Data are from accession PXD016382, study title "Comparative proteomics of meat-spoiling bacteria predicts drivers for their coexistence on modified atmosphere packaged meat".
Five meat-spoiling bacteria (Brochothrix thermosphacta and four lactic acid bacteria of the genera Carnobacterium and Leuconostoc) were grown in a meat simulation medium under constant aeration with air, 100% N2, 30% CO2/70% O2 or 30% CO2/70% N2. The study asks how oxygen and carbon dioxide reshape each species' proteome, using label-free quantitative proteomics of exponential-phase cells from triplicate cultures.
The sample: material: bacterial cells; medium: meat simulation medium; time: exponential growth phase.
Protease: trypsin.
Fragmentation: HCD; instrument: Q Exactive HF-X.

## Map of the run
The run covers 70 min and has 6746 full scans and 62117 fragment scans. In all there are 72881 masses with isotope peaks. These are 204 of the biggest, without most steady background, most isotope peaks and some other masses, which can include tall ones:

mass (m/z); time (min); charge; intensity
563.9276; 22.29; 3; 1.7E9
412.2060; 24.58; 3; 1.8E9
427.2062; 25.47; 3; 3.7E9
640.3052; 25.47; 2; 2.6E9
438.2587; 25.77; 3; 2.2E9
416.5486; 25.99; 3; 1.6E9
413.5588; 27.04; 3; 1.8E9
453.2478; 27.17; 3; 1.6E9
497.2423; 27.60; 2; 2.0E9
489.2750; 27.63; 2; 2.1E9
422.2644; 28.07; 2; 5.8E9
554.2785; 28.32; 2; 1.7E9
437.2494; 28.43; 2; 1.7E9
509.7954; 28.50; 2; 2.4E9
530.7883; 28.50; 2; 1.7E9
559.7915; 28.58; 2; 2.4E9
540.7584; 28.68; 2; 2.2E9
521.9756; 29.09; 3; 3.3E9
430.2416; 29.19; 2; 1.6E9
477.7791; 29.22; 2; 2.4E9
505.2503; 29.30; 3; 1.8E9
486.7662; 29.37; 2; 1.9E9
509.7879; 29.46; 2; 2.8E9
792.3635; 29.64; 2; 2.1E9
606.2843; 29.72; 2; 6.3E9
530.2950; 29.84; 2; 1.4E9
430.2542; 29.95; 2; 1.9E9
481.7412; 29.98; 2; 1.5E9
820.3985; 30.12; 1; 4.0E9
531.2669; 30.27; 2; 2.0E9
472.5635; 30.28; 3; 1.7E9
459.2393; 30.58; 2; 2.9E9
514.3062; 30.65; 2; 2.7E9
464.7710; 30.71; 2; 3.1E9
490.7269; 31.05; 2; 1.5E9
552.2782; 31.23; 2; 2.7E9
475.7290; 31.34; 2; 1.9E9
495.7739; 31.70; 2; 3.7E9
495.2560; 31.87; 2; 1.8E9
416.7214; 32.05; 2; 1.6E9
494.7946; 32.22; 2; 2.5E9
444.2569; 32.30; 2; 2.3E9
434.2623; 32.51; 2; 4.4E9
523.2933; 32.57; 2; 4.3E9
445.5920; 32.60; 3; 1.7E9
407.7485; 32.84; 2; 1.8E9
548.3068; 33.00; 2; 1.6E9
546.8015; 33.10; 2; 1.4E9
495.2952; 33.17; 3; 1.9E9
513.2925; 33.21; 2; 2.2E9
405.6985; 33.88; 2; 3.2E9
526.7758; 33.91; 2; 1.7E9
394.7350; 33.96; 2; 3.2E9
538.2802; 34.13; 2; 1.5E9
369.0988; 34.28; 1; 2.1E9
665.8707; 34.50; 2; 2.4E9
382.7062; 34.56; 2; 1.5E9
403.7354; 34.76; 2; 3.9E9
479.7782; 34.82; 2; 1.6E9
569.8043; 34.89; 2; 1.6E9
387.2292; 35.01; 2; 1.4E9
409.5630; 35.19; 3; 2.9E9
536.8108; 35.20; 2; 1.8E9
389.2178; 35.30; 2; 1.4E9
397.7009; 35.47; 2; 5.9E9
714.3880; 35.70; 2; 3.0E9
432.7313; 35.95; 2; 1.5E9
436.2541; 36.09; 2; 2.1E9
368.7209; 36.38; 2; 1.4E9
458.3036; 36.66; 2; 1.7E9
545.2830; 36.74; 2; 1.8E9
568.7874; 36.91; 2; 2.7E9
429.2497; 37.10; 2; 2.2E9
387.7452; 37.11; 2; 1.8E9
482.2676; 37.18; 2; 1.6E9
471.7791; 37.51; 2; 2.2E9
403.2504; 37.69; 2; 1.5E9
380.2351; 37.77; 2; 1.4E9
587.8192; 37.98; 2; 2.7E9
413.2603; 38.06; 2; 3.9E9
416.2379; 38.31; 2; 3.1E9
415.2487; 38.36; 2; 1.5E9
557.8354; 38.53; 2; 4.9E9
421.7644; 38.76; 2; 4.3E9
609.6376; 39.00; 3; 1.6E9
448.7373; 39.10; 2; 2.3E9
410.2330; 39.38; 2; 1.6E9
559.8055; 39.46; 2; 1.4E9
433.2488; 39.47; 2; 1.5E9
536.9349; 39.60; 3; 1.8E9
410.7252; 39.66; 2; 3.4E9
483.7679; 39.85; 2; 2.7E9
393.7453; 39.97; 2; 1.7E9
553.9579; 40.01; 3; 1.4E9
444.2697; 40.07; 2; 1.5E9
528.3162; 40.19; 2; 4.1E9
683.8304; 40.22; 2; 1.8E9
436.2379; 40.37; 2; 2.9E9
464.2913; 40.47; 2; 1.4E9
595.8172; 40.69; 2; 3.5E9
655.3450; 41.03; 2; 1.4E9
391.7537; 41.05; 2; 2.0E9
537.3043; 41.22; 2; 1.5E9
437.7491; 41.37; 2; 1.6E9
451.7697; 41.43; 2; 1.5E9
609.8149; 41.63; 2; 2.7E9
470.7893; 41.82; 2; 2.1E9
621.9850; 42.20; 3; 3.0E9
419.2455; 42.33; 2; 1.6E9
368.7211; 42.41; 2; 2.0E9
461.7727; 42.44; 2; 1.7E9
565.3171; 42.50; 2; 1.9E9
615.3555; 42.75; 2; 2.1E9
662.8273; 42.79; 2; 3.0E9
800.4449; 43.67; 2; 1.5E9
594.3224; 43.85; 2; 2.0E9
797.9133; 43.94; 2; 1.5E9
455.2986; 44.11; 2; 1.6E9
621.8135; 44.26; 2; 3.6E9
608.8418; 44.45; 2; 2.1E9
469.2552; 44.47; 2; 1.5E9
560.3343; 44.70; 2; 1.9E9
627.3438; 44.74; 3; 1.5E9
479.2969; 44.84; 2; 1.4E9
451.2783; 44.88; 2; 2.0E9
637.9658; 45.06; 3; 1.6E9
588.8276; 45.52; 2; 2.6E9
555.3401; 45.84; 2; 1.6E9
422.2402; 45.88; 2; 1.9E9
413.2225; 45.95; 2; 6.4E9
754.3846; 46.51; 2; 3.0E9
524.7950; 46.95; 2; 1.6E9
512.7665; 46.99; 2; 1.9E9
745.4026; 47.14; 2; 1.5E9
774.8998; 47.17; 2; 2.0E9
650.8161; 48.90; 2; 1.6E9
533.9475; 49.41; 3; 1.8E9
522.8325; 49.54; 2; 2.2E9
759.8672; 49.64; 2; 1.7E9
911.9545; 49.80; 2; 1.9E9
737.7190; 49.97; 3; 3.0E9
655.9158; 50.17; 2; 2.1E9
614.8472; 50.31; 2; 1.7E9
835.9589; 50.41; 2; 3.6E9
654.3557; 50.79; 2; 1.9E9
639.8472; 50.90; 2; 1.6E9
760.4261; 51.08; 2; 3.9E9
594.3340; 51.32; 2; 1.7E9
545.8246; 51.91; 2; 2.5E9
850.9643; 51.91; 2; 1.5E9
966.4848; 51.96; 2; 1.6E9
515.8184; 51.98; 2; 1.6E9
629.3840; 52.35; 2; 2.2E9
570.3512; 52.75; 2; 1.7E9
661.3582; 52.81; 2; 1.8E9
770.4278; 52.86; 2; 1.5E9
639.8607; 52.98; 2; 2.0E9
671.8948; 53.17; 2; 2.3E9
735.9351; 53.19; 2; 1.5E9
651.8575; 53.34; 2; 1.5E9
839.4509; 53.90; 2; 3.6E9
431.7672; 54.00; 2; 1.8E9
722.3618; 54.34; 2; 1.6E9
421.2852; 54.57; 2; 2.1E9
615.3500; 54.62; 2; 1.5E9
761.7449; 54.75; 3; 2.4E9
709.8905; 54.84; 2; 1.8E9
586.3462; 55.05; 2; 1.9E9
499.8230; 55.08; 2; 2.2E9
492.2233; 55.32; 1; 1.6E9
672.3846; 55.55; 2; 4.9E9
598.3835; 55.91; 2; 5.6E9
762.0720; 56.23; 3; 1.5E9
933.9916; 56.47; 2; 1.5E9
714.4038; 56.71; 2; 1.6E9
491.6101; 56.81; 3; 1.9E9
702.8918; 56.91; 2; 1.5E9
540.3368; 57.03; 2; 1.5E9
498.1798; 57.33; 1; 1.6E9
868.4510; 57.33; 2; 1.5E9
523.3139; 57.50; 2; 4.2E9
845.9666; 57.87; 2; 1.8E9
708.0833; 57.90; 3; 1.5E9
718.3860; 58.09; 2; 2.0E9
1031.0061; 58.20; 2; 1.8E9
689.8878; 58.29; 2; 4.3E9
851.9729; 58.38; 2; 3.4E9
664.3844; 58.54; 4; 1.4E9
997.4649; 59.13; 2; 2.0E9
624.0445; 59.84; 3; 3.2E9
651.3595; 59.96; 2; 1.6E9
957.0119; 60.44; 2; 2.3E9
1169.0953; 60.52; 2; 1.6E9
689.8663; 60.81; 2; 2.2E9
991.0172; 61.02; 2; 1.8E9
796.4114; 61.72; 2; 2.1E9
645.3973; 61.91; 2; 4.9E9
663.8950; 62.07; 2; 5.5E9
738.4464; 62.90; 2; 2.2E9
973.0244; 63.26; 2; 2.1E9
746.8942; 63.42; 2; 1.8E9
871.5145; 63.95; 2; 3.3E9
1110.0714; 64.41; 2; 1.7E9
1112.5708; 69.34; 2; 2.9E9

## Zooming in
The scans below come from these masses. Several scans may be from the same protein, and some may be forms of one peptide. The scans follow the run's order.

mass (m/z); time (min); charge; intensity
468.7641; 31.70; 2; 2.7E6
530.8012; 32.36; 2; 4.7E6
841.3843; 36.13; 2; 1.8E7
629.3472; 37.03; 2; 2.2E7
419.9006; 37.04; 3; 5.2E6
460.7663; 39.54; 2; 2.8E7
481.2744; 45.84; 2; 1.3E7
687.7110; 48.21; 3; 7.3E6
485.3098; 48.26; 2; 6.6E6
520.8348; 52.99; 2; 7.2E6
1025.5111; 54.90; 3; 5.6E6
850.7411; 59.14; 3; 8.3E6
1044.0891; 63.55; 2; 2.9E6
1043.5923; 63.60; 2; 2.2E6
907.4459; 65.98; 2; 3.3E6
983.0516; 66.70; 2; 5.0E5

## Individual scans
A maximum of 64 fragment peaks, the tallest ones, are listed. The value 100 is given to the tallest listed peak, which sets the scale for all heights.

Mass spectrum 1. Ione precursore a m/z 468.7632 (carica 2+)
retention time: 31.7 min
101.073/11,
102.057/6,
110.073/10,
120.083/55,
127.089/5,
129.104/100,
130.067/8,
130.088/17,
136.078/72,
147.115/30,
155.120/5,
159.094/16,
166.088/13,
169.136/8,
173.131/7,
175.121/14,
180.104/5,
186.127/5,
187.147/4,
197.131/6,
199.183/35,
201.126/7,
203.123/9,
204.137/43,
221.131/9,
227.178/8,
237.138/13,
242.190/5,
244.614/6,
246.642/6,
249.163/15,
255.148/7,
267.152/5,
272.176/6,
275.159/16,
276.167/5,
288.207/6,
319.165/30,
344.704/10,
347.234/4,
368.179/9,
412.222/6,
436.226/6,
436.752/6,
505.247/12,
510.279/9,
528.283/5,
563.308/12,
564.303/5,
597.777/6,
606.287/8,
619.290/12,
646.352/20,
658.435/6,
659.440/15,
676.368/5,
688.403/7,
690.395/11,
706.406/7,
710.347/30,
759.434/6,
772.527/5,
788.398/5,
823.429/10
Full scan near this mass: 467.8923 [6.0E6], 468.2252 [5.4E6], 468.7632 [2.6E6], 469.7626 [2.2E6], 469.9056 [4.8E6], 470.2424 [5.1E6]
Best candidate: IIM[+15.9949]SESLK
How sure: 99%
Protein: HlyC/CorC family transporter (CKN69_08490, A0A5F0MEP0)
Ion assignments: 102.057 Imm-E, 129.104 y1-H2O, 130.088 y1-NH3, 147.115 y1, 199.183 a2, 227.178 b2, 242.190 y2-H2O, 347.234 y3, 412.222 y7++, 563.308 y5, 646.352 y6-CH4SO, 710.347 y6, 759.434 y7-CH4SO, 823.429 y7

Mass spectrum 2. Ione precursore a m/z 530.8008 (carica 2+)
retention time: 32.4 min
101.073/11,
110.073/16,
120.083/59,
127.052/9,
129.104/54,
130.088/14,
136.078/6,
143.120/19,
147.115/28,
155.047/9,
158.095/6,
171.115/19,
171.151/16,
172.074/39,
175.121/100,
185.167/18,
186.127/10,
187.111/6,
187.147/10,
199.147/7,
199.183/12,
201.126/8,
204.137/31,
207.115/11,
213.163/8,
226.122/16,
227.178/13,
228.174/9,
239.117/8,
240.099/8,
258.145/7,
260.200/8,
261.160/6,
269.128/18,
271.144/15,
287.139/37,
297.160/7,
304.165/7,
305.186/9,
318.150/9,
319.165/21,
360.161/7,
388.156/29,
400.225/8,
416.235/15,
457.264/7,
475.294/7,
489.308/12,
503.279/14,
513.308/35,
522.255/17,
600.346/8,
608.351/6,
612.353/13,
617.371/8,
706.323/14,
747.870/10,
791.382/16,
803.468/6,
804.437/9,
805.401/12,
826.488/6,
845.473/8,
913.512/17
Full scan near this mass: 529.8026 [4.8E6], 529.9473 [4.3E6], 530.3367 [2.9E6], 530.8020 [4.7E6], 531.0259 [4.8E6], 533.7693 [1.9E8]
Best candidate: FSTIHTLNK
How sure: 99%
Protein: PucR family transcriptional regulator (CKN69_09965, A0A2R8A082)
Ion assignments: 110.073 Imm-H, 120.083 Imm-F, 129.104 y1-H2O, 130.088 y1-NH3, 147.115 y1, 207.115 a2, 261.160 y2, 318.150 b3-H2O, 457.264 y8++, 475.294 y4, 612.353 y5, 826.488 y7, 913.512 y8

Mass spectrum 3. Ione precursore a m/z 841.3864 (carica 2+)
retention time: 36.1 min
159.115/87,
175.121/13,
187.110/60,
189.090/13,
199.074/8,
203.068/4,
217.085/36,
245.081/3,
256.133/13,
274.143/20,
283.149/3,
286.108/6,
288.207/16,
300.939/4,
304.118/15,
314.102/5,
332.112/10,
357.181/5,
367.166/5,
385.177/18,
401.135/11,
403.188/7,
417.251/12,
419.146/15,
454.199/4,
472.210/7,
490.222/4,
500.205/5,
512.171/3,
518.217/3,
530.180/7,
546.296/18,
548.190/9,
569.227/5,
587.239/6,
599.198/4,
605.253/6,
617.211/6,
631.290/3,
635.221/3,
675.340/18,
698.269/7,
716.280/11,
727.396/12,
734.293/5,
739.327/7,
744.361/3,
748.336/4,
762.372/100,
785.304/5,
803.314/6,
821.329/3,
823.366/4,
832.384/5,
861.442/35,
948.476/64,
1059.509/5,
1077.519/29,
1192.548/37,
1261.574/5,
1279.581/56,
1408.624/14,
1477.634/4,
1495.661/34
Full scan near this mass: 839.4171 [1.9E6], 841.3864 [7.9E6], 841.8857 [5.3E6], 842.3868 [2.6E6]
Best candidate: SVSESDESVSEEELR
How sure: 99%
Protein: HlyC/CorC family transporter (CKN69_08490, A0A5F0MEP0)
Ion assignments: 159.115 a2, 175.121 y1, 187.110 b2, 189.090 int SE-CO, 199.074 int SE-H2O, 203.068 int SD, 217.085 int SE, 245.081 int DE, 256.133 b3-H2O, 274.143 b3, 286.108 int SES-H2O, 288.207 y2, 304.118 int SES, 314.102 int ESD-H2O, 332.112 int ESD, 385.177 b4-H2O, 403.188 b4, 417.251 y3, 419.146 int SESD, 472.210 b5-H2O, 490.222 b5, 546.296 y4, 587.239 b6-H2O, 605.253 b6, 631.290 y11-H2O++, 675.340 y5, 716.280 b7-H2O, 734.293 b7, 739.327 y13-H2O++, 744.361 y6-H2O, 748.336 y13++, 762.372 y6, 803.314 b8-H2O, 821.329 b8, 832.384 prec-H2O++, 861.442 y7, 948.476 y8, 1059.509 y9-H2O, 1077.519 y9, 1192.548 y10, 1261.574 y11-H2O, 1279.581 y11, 1408.624 y12, 1495.661 y13

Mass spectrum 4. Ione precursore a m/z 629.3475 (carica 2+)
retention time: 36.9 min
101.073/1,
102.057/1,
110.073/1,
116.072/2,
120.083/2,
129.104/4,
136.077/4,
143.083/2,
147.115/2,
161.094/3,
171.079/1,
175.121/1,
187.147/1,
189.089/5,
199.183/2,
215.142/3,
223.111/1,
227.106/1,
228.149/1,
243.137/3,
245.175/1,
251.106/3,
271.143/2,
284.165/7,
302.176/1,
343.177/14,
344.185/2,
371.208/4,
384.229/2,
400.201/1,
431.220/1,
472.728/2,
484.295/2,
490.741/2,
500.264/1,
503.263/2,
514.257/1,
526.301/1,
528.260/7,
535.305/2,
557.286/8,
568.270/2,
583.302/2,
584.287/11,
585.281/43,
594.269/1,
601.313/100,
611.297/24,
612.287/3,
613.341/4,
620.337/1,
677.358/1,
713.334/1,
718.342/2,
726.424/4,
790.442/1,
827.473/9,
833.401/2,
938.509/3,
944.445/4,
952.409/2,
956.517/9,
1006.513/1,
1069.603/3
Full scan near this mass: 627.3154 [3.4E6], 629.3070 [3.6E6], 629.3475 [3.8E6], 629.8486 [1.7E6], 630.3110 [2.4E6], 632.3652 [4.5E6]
Best candidate: STIETIEISHK
How sure: 99%
Protein: HlyC/CorC family transporter (CKN69_08490, A0A5F0MEP0)
Ion assignments: 102.057 Imm-E, 110.073 Imm-H, 129.104 y1-H2O, 147.115 y1, 161.094 a2, 171.079 b2-H2O, 189.089 b2, 284.165 b3-H2O, 302.176 b3, 371.208 y3, 431.220 b4, 484.295 y4, 514.257 b5-H2O, 526.301 y9-H2O++, 535.305 y9++, 613.341 y5, 620.337 prec-H2O++, 726.424 y6, 827.473 y7, 938.509 y8-H2O, 956.517 y8, 1069.603 y9
Further peaks fit a co-eluting peptide: FHEVAETQPELDDEAR, 3+, precursor 629.30. Ions: 175.121 y1, 584.287 b5, 713.334 b6, 718.342 y6, 944.445 y8

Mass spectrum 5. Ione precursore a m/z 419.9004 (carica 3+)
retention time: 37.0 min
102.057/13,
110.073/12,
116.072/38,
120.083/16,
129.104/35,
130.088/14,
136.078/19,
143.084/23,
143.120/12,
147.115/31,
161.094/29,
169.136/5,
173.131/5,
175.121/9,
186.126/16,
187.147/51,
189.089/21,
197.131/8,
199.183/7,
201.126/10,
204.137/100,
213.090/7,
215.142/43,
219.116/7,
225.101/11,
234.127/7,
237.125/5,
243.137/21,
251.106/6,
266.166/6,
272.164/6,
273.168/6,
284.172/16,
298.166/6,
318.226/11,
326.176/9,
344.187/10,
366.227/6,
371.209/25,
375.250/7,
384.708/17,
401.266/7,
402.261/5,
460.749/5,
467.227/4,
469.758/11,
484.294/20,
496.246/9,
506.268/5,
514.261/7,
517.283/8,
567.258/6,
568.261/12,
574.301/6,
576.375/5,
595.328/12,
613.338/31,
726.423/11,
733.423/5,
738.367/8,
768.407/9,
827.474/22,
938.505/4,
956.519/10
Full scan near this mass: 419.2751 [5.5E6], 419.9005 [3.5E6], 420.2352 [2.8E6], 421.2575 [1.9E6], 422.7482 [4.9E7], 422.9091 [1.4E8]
Same neutral mass as scan 4, at another charge and at about the same time. Shared peaks include scan 4's b2, y1, y3, y4, y5, y6, y7 and y8.
Best candidate: STIETIEISHK
How sure: 99%
Protein: HlyC/CorC family transporter (CKN69_08490, A0A5F0MEP0)
Ion assignments: 102.057 Imm-E, 110.073 Imm-H, 129.104 y1-H2O, 130.088 y1-NH3, 147.115 y1, 161.094 a2, 189.089 b2, 266.166 y2-H2O, 284.172 y2, 298.166 y5-H2O++, 326.176 int TIE-H2O, 344.187 int TIE, 371.209 y3, 469.758 y8-H2O++, 484.294 y4, 514.261 b5-H2O, 595.328 y5-H2O, 613.338 y5, 726.423 y6, 827.474 y7, 938.505 y8-H2O, 956.519 y8

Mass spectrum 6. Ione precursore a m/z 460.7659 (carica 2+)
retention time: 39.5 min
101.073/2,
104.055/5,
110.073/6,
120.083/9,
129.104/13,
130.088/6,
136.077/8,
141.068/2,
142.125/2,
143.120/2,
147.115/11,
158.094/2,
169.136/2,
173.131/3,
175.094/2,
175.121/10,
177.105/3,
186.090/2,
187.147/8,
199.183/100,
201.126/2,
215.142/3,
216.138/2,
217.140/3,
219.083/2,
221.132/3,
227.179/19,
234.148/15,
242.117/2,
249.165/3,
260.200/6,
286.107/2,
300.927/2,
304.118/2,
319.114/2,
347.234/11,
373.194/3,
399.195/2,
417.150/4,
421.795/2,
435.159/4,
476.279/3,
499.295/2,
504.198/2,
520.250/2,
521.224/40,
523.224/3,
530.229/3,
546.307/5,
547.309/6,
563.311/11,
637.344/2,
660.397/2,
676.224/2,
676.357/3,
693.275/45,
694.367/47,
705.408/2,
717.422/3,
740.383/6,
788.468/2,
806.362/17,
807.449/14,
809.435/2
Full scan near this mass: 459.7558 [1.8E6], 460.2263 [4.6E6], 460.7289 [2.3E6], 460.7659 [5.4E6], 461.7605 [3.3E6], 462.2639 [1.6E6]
Compared with scan 1, the neutral mass is about 15.99 Da lighter. The peaks in common include scan 1's b2, y1, y3 and y5.
Best candidate: IIMSESLK
How sure: 99%
Protein: HlyC/CorC family transporter (CKN69_08490, A0A5F0MEP0)
Ion assignments: 104.055 Imm-M, 129.104 y1-H2O, 130.088 y1-NH3, 147.115 y1, 199.183 a2, 227.179 b2, 260.200 y2, 286.107 int SES-H2O, 304.118 int SES, 347.234 y3, 435.159 int MSES, 476.279 y4, 563.311 y5

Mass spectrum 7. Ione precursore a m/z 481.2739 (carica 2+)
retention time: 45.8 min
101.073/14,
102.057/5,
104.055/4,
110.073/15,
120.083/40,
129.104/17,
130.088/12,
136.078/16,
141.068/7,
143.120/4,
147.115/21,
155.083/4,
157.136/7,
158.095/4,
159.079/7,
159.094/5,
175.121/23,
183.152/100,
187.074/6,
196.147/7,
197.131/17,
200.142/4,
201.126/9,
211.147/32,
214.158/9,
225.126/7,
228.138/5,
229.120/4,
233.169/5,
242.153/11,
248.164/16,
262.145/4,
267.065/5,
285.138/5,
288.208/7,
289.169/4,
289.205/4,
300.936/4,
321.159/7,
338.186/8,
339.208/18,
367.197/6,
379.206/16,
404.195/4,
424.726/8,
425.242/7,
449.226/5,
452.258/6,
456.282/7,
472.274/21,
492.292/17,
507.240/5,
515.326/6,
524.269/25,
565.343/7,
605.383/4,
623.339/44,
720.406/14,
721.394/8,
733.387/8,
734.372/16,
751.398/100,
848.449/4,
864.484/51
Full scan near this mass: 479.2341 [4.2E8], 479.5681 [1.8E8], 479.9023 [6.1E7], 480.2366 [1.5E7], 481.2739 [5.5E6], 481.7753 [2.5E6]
Best candidate: PLQVWYR
How sure: 99%
Protein: HlyC/CorC family transporter (CKN69_08490, A0A5F0MEP0)
Ion assignments: 101.073 Imm-Q, 136.078 Imm-Y, 158.095 y1-NH3, 159.094 Imm-W, 175.121 y1, 183.152 a2, 200.142 int QV-CO, 211.147 b2, 214.158 int LQ-CO, 228.138 int QV, 242.153 int LQ, 321.159 y2-NH3, 338.186 y2, 339.208 b3, 449.226 int VWY, 507.240 y3-NH3, 524.269 y3, 623.339 y4, 734.372 y5-NH3, 751.398 y5, 864.484 y6

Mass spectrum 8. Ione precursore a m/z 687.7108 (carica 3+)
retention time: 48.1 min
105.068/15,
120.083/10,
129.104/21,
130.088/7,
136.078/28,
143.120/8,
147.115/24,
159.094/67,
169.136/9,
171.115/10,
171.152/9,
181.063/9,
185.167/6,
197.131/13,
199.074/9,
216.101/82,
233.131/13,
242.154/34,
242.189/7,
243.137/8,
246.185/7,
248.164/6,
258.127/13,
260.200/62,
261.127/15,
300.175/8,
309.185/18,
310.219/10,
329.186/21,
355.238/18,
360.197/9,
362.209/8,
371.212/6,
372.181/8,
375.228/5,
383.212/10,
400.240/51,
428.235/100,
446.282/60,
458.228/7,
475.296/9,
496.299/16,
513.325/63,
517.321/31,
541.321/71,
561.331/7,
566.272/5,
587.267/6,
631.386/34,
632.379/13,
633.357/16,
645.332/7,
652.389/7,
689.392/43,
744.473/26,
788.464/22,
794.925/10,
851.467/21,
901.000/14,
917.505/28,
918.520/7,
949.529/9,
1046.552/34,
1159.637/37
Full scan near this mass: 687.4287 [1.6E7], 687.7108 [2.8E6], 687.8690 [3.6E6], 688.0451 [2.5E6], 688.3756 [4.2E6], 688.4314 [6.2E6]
Best candidate: YPVIENGDKDSVIGVINTK
How sure: 99%
Protein: HlyC/CorC family transporter (CKN69_08490, A0A5F0MEP0)
Ion assignments: 129.104 y1-H2O, 130.088 y1-NH3, 136.078 Imm-Y, 147.115 y1, 233.131 a2, 248.164 y2, 261.127 b2, 360.197 b3, 362.209 y3, 475.296 y4, 566.272 b10++, 631.386 y6, 633.357 y18+++, 744.473 y7, 794.925 y15++, 851.467 y16++, 901.000 y17++, 949.529 y18++

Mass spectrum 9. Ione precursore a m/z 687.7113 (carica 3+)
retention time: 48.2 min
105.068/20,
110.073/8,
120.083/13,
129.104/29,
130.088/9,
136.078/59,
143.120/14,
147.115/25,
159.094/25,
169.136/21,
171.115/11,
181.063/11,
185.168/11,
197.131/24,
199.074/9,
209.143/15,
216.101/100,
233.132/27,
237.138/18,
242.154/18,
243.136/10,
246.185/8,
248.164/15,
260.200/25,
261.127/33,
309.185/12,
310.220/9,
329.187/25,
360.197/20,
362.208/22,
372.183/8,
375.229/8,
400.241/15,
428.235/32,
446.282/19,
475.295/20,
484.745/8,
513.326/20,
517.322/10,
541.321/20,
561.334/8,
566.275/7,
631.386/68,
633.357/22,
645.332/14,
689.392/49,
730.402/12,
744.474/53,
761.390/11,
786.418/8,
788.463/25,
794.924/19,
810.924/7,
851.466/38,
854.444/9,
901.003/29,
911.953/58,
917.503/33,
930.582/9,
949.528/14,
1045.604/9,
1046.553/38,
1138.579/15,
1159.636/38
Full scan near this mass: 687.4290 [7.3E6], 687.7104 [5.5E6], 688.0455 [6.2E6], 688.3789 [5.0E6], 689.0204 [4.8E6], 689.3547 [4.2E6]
Same precursor as scan 8 and at about the same time. Shared peaks include that scan's y4, y6, y7, y15++, y16++, y17++, y18++ and y18+++.
Best candidate: YPVIENGDKDSVIGVINTK
How sure: 99%
Protein: HlyC/CorC family transporter (CKN69_08490, A0A5F0MEP0)
Ion assignments: 129.104 y1-H2O, 130.088 y1-NH3, 136.078 Imm-Y, 147.115 y1, 233.132 a2, 248.164 y2, 261.127 b2, 310.220 int PVI, 329.187 int INT, 360.197 b3, 362.208 y3, 475.295 y4, 566.275 b10++, 631.386 y6, 633.357 y18+++, 730.402 y14++, 744.474 y7, 786.418 y15-NH3++, 794.924 y15++, 851.466 y16++, 901.003 y17++, 930.582 y9, 949.528 y18++, 1045.604 y10

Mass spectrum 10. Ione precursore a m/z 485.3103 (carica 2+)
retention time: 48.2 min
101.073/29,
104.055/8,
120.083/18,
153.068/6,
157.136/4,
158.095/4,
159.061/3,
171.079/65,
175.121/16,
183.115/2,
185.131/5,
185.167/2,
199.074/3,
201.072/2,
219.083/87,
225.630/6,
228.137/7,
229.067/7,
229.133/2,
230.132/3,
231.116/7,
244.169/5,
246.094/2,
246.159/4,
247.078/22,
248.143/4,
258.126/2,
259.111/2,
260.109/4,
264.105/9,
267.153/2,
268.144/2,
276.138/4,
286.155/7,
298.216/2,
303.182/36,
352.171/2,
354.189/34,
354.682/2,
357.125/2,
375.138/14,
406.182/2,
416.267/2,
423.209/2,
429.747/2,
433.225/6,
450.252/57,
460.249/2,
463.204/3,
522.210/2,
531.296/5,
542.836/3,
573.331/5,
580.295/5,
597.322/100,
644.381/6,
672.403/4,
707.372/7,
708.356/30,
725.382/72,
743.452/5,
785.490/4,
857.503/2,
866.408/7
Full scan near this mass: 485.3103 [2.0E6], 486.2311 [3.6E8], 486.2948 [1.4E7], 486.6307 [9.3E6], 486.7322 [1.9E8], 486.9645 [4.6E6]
Best candidate: LALVLSEPK
How sure: 90%
Protein: PucR family transcriptional regulator (CKN69_09965, A0A2R8A082)
Ion assignments: 157.136 a2, 185.131 b2, 244.169 y2, 298.216 b3, 460.249 y4, 573.331 y5, 672.403 y6, 785.490 y7
Further peaks fit a co-eluting peptide: DMQFFGAR, 2+, precursor 486.23. Ions: 175.121 y1, 246.159 y2, 247.078 b2, 303.182 y3, 375.138 b3, 450.252 y4, 522.210 b4, 597.322 y5, 725.382 y6

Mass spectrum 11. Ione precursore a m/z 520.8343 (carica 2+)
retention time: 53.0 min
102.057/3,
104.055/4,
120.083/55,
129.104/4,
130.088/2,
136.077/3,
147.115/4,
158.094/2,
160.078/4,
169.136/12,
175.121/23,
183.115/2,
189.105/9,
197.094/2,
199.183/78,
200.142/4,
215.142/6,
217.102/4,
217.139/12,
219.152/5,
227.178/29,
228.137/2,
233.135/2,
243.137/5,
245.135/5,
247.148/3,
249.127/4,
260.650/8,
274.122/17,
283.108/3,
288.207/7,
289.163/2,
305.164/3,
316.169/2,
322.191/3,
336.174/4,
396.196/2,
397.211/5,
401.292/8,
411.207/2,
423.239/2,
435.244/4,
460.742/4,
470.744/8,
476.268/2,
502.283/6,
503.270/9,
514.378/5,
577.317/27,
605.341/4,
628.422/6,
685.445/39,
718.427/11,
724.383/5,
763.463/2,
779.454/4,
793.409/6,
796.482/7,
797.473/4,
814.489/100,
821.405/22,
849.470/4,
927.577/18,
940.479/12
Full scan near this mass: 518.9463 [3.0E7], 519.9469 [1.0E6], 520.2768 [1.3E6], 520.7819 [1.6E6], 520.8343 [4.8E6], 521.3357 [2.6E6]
Best candidate: LLEGNLLLR
How sure: 99%
Protein: PucR family transcriptional regulator (CKN69_09965, A0A2R8A082)
Ion assignments: 102.057 Imm-E, 158.094 y1-NH3, 175.121 y1, 199.183 a2, 200.142 int NL-CO, 215.142 int LE-CO, 227.178 b2, 228.137 int NL, 243.137 int LE, 288.207 y2, 401.292 y3, 514.378 y4, 628.422 y5, 685.445 y6, 796.482 y7-H2O, 814.489 y7, 927.577 y8

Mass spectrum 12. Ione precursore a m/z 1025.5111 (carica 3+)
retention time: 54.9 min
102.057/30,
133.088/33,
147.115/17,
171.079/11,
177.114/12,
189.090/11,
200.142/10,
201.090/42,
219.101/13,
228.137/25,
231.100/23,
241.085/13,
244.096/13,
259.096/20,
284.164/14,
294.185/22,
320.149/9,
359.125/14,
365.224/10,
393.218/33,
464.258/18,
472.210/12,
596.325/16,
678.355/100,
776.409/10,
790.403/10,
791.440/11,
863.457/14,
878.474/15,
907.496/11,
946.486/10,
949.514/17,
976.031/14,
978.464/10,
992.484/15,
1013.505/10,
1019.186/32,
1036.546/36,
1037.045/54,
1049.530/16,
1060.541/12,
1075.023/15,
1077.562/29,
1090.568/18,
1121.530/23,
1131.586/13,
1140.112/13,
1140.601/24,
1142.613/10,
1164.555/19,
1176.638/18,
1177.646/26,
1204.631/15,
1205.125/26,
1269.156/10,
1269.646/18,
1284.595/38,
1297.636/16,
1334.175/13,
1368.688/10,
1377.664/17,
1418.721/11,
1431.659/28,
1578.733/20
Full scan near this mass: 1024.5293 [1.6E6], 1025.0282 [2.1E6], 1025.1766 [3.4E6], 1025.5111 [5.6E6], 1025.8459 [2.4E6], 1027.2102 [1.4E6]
Best candidate: STIETIEISHKELEEPLTEVEEESTEA via the M+2 peak
How sure: 60%
Protein: HlyC/CorC family transporter (CKN69_08490, A0A5F0MEP0), if the peptide is right
Ion assignments: 102.057 Imm-E, 171.079 b2-H2O, 189.090 b2, 201.090 y2-H2O, 219.101 y2, 284.164 b3-H2O, 320.149 y3, 1090.568 b19++, 1131.586 b20-NH3++, 1140.112 b20++, 1204.631 b21++, 1205.125 b21++ M+1, 1269.156 b22++, 1377.664 y24-NH3++

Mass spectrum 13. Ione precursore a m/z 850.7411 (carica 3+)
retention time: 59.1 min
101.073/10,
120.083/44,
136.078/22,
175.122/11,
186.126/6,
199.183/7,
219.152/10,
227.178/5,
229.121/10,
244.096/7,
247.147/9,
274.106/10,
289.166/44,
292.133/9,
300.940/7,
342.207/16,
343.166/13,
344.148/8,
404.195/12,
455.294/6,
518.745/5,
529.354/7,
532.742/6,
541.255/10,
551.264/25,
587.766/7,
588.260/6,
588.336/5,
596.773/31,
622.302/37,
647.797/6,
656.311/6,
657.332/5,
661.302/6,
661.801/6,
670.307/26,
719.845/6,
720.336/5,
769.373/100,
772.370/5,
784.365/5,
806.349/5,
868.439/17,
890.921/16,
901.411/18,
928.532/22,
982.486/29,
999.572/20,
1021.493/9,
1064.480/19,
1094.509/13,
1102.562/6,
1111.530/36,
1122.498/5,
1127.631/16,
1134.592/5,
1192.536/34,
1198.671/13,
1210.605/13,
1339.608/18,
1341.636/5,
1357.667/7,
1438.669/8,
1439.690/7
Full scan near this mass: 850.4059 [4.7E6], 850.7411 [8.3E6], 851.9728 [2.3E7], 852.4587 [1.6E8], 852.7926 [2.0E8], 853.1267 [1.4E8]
Best candidate: SGEINRDEYQFVENVFAFDNR via the M+1 peak
How sure: 99%
Protein: HlyC/CorC family transporter (CKN69_08490, A0A5F0MEP0)
Ion assignments: 101.073 Imm-Q, 120.083 Imm-F, 136.078 Imm-Y, 175.122 y1, 219.152 int FV-CO, 229.121 int VE, 244.096 int EN, 247.147 int FV, 274.106 b3, 289.166 y2, 292.133 int YQ, 343.166 int VEN, 404.195 y3, 532.742 b9++, 551.264 y4, 587.766 b10-H2O++, 588.260 b10-NH3++, 596.773 b10++, 622.302 y5, 661.302 b11-H2O++, 661.801 b11-NH3++, 670.307 b11++, 719.845 b12++, 769.373 y6, 772.370 b7, 784.365 b13++, 868.439 y7, 890.921 b15++, 901.411 b8, 982.486 y8, 1064.480 b9, 1094.509 y9-NH3, 1111.530 y9, 1192.536 b10, 1210.605 y10, 1339.608 b11, 1357.667 y11, 1438.669 b12

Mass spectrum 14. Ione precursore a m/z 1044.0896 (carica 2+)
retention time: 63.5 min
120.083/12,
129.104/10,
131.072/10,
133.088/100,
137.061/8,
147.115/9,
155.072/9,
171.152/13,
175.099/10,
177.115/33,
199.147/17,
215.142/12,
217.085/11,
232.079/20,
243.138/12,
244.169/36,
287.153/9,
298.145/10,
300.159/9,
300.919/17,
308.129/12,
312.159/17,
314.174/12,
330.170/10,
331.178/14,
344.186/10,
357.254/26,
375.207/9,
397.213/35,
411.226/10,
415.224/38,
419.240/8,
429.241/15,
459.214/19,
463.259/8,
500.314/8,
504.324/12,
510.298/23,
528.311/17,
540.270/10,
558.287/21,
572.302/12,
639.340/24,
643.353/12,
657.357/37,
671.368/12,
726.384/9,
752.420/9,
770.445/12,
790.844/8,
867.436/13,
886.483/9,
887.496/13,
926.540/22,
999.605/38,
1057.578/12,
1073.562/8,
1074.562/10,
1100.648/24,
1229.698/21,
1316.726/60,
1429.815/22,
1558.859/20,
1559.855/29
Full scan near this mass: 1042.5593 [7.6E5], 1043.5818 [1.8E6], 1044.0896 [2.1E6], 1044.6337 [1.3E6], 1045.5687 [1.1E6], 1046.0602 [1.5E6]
Best candidate: VVDTIEISETPDVALFLPK via the M+1 peak
How sure: 99%
Protein: PucR family transcriptional regulator (CKN69_09965, A0A2R8A082)
Ion assignments: 120.083 Imm-F, 129.104 y1-H2O, 147.115 y1, 171.152 a2, 199.147 b2, 215.142 int TI, 217.085 int DT, 243.138 int IE, 244.169 y2, 312.159 int PDV, 314.174 b3, 330.170 int DTI, 344.186 int TIE, 357.254 y3, 397.213 b4-H2O, 415.224 b4, 429.241 int VDTI, 459.214 int DTIE, 500.314 a5, 504.324 y4, 510.298 b5-H2O, 528.311 b5, 639.340 b6-H2O, 643.353 int PDVALF, 657.357 b6, 770.445 b7, 999.605 y9, 1100.648 y10, 1229.698 y11, 1316.726 y12, 1429.815 y13, 1558.859 y14, 1559.855 y14 M+1

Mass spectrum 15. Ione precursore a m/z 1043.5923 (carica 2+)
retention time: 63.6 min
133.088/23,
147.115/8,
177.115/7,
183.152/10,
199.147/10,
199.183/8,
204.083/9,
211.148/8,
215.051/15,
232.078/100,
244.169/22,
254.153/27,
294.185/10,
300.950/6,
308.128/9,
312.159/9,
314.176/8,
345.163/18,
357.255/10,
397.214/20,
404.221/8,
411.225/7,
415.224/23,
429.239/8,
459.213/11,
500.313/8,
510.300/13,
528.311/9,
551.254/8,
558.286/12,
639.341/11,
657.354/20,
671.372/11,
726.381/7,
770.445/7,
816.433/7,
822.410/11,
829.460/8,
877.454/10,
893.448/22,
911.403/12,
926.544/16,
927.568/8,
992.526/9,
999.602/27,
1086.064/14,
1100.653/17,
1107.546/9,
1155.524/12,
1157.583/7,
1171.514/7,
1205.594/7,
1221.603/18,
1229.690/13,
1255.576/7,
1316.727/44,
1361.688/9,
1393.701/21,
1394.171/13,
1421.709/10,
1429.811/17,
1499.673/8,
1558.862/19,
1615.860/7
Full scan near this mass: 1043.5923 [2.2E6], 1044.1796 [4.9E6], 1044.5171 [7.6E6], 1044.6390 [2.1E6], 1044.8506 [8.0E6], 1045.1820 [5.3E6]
Best candidate: VVDTIEISETPDVALFLPK
How sure: 90%
Protein: PucR family transcriptional regulator (CKN69_09965, A0A2R8A082)
Ion assignments: 147.115 y1, 199.147 b2, 244.169 y2, 312.159 int PDV, 314.176 b3, 357.255 y3, 397.214 b4-H2O, 415.224 b4, 429.239 int VDTI, 459.213 int DTIE, 500.313 a5, 510.300 b5-H2O, 528.311 b5, 639.341 b6-H2O, 657.354 b6, 770.445 b7, 999.602 y9, 1100.653 y10, 1229.690 y11, 1316.727 y12, 1429.811 y13, 1558.862 y14
Further peaks fit a co-eluting peptide: AC[+57.0215]IPEESIHSMPFPITVNDVASAIM[+15.9949]AADK, 3+, precursor 1044.18. Ions: 232.078 b2, 345.163 b3, 404.221 y4, 551.254 y5, 822.410 y8, 893.448 y9, 992.526 y10, 1107.546 y11, 1421.709 y14

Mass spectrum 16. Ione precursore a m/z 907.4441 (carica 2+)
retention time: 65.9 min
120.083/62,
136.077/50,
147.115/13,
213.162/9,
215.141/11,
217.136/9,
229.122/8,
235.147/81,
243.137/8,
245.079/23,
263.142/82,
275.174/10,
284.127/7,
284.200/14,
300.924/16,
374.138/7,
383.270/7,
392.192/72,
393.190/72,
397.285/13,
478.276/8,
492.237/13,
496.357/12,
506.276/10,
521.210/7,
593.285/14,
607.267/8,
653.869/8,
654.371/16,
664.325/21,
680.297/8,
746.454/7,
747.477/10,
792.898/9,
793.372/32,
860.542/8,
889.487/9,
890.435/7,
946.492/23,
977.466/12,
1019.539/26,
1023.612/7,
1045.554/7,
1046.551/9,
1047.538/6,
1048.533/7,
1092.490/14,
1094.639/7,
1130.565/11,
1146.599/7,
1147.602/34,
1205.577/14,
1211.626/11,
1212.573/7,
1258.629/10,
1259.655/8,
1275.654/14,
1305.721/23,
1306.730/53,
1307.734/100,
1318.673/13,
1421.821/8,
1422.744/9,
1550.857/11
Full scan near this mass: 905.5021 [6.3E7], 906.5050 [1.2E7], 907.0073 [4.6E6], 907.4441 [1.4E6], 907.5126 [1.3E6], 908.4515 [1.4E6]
Best candidate: EDFFQQLLEATSEEK
How sure: 99%
Protein: PucR family transcriptional regulator (CKN69_09965, A0A2R8A082)
Ion assignments: 120.083 Imm-F, 147.115 y1, 245.079 b2, 374.138 b3-H2O, 492.237 y4, 521.210 b4-H2O, 593.285 y5, 664.325 y6, 793.372 y7, 1019.539 y9, 1130.565 y10-NH3, 1147.602 y10, 1258.629 y11-NH3, 1275.654 y11, 1422.744 y12

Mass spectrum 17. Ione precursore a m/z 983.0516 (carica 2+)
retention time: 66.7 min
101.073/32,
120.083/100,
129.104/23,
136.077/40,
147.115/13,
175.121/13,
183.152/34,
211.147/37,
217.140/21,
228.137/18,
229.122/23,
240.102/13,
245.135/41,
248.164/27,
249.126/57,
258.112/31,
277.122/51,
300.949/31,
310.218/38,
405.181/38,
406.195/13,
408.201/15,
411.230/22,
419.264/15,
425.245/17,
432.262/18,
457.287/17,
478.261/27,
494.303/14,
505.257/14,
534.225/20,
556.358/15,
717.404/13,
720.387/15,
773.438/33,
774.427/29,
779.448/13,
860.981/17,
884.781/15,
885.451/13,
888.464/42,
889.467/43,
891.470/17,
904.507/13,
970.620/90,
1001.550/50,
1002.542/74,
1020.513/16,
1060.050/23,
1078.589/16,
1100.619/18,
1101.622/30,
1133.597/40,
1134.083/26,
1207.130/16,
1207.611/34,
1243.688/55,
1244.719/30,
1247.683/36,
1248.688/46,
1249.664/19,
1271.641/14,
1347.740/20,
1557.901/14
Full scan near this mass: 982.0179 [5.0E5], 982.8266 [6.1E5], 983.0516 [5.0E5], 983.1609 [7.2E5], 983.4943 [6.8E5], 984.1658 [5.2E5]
Best candidate: LMYPIVFVLN[+0.9840]GVANGISR via the M+1 peak
How sure: 45%
Could also be: LMYPIVFVLNGVAN[+0.9840]GISR via the M+1 peak (15%)
Protein: HlyC/CorC family transporter (CKN69_08490, A0A5F0MEP0), if the peptide is right
Ion assignments for the leading candidate: 120.083 Imm-F, 136.077 Imm-Y, 175.121 y1, 217.140 a2, 228.137 int GVA, 245.135 b2, 310.218 int PIV, 408.201 b3, 432.262 y4, 457.287 int PIVF, 505.257 b4, 556.358 int PIVFV, 717.404 b6, 773.438 y8, 888.464 y9, 889.467 y9 M+1, 1001.550 y10, 1100.619 y11, 1101.622 y11 M+1, 1247.683 y12, 1248.688 b11, 1347.740 b12

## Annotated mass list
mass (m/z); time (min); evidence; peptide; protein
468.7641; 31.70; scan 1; IIM[+15.9949]SESLK; HlyC/CorC family transporter (A0A5F0MEP0)
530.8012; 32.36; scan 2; FSTIHTLNK; PucR family transcriptional regulator (A0A2R8A082)
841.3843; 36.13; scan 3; SVSESDESVSEEELR; HlyC/CorC family transporter (A0A5F0MEP0)
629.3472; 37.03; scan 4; STIETIEISHK; HlyC/CorC family transporter (A0A5F0MEP0)
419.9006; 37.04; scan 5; STIETIEISHK; HlyC/CorC family transporter (A0A5F0MEP0)
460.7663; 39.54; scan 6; IIMSESLK; HlyC/CorC family transporter (A0A5F0MEP0)
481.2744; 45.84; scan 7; PLQVWYR; HlyC/CorC family transporter (A0A5F0MEP0)
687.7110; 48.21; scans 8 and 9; YPVIENGDKDSVIGVINTK; HlyC/CorC family transporter (A0A5F0MEP0)
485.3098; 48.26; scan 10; LALVLSEPK; PucR family transcriptional regulator (A0A2R8A082)
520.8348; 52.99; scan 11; LLEGNLLLR; PucR family transcriptional regulator (A0A2R8A082)
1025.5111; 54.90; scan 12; STIETIEISHKELEEPLTEVEEESTEA via the M+2 peak (uncertain); HlyC/CorC family transporter (A0A5F0MEP0), if the peptide is right
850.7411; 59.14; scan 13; SGEINRDEYQFVENVFAFDNR via the M+1 peak; HlyC/CorC family transporter (A0A5F0MEP0)
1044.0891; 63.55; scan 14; VVDTIEISETPDVALFLPK via the M+1 peak; PucR family transcriptional regulator (A0A2R8A082)
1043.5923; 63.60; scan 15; VVDTIEISETPDVALFLPK; PucR family transcriptional regulator (A0A2R8A082)
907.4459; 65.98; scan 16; EDFFQQLLEATSEEK; PucR family transcriptional regulator (A0A2R8A082)
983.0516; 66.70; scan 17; LMYPIVFVLN[+0.9840]GVANGISR via the M+1 peak (only a guess); HlyC/CorC family transporter (A0A5F0MEP0), if the peptide is right

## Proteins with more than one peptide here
- Scans 1, 3, 4, 5, 6, 7, 8, 9 and 13: 6 peptides of HlyC/CorC family transporter (CKN69_08490, A0A5F0MEP0). These scans cover residues 142-148, 172-215, 251-269 and 425-435 of its 451 residues. Scans 12 and 17 may belong here too.
- Scans 2, 10, 11, 14, 15 and 16: 5 peptides of PucR family transcriptional regulator (CKN69_09965, A0A2R8A082). These scans cover residues 13-21, 28-46, 275-298 and 531-539 of its 541 residues.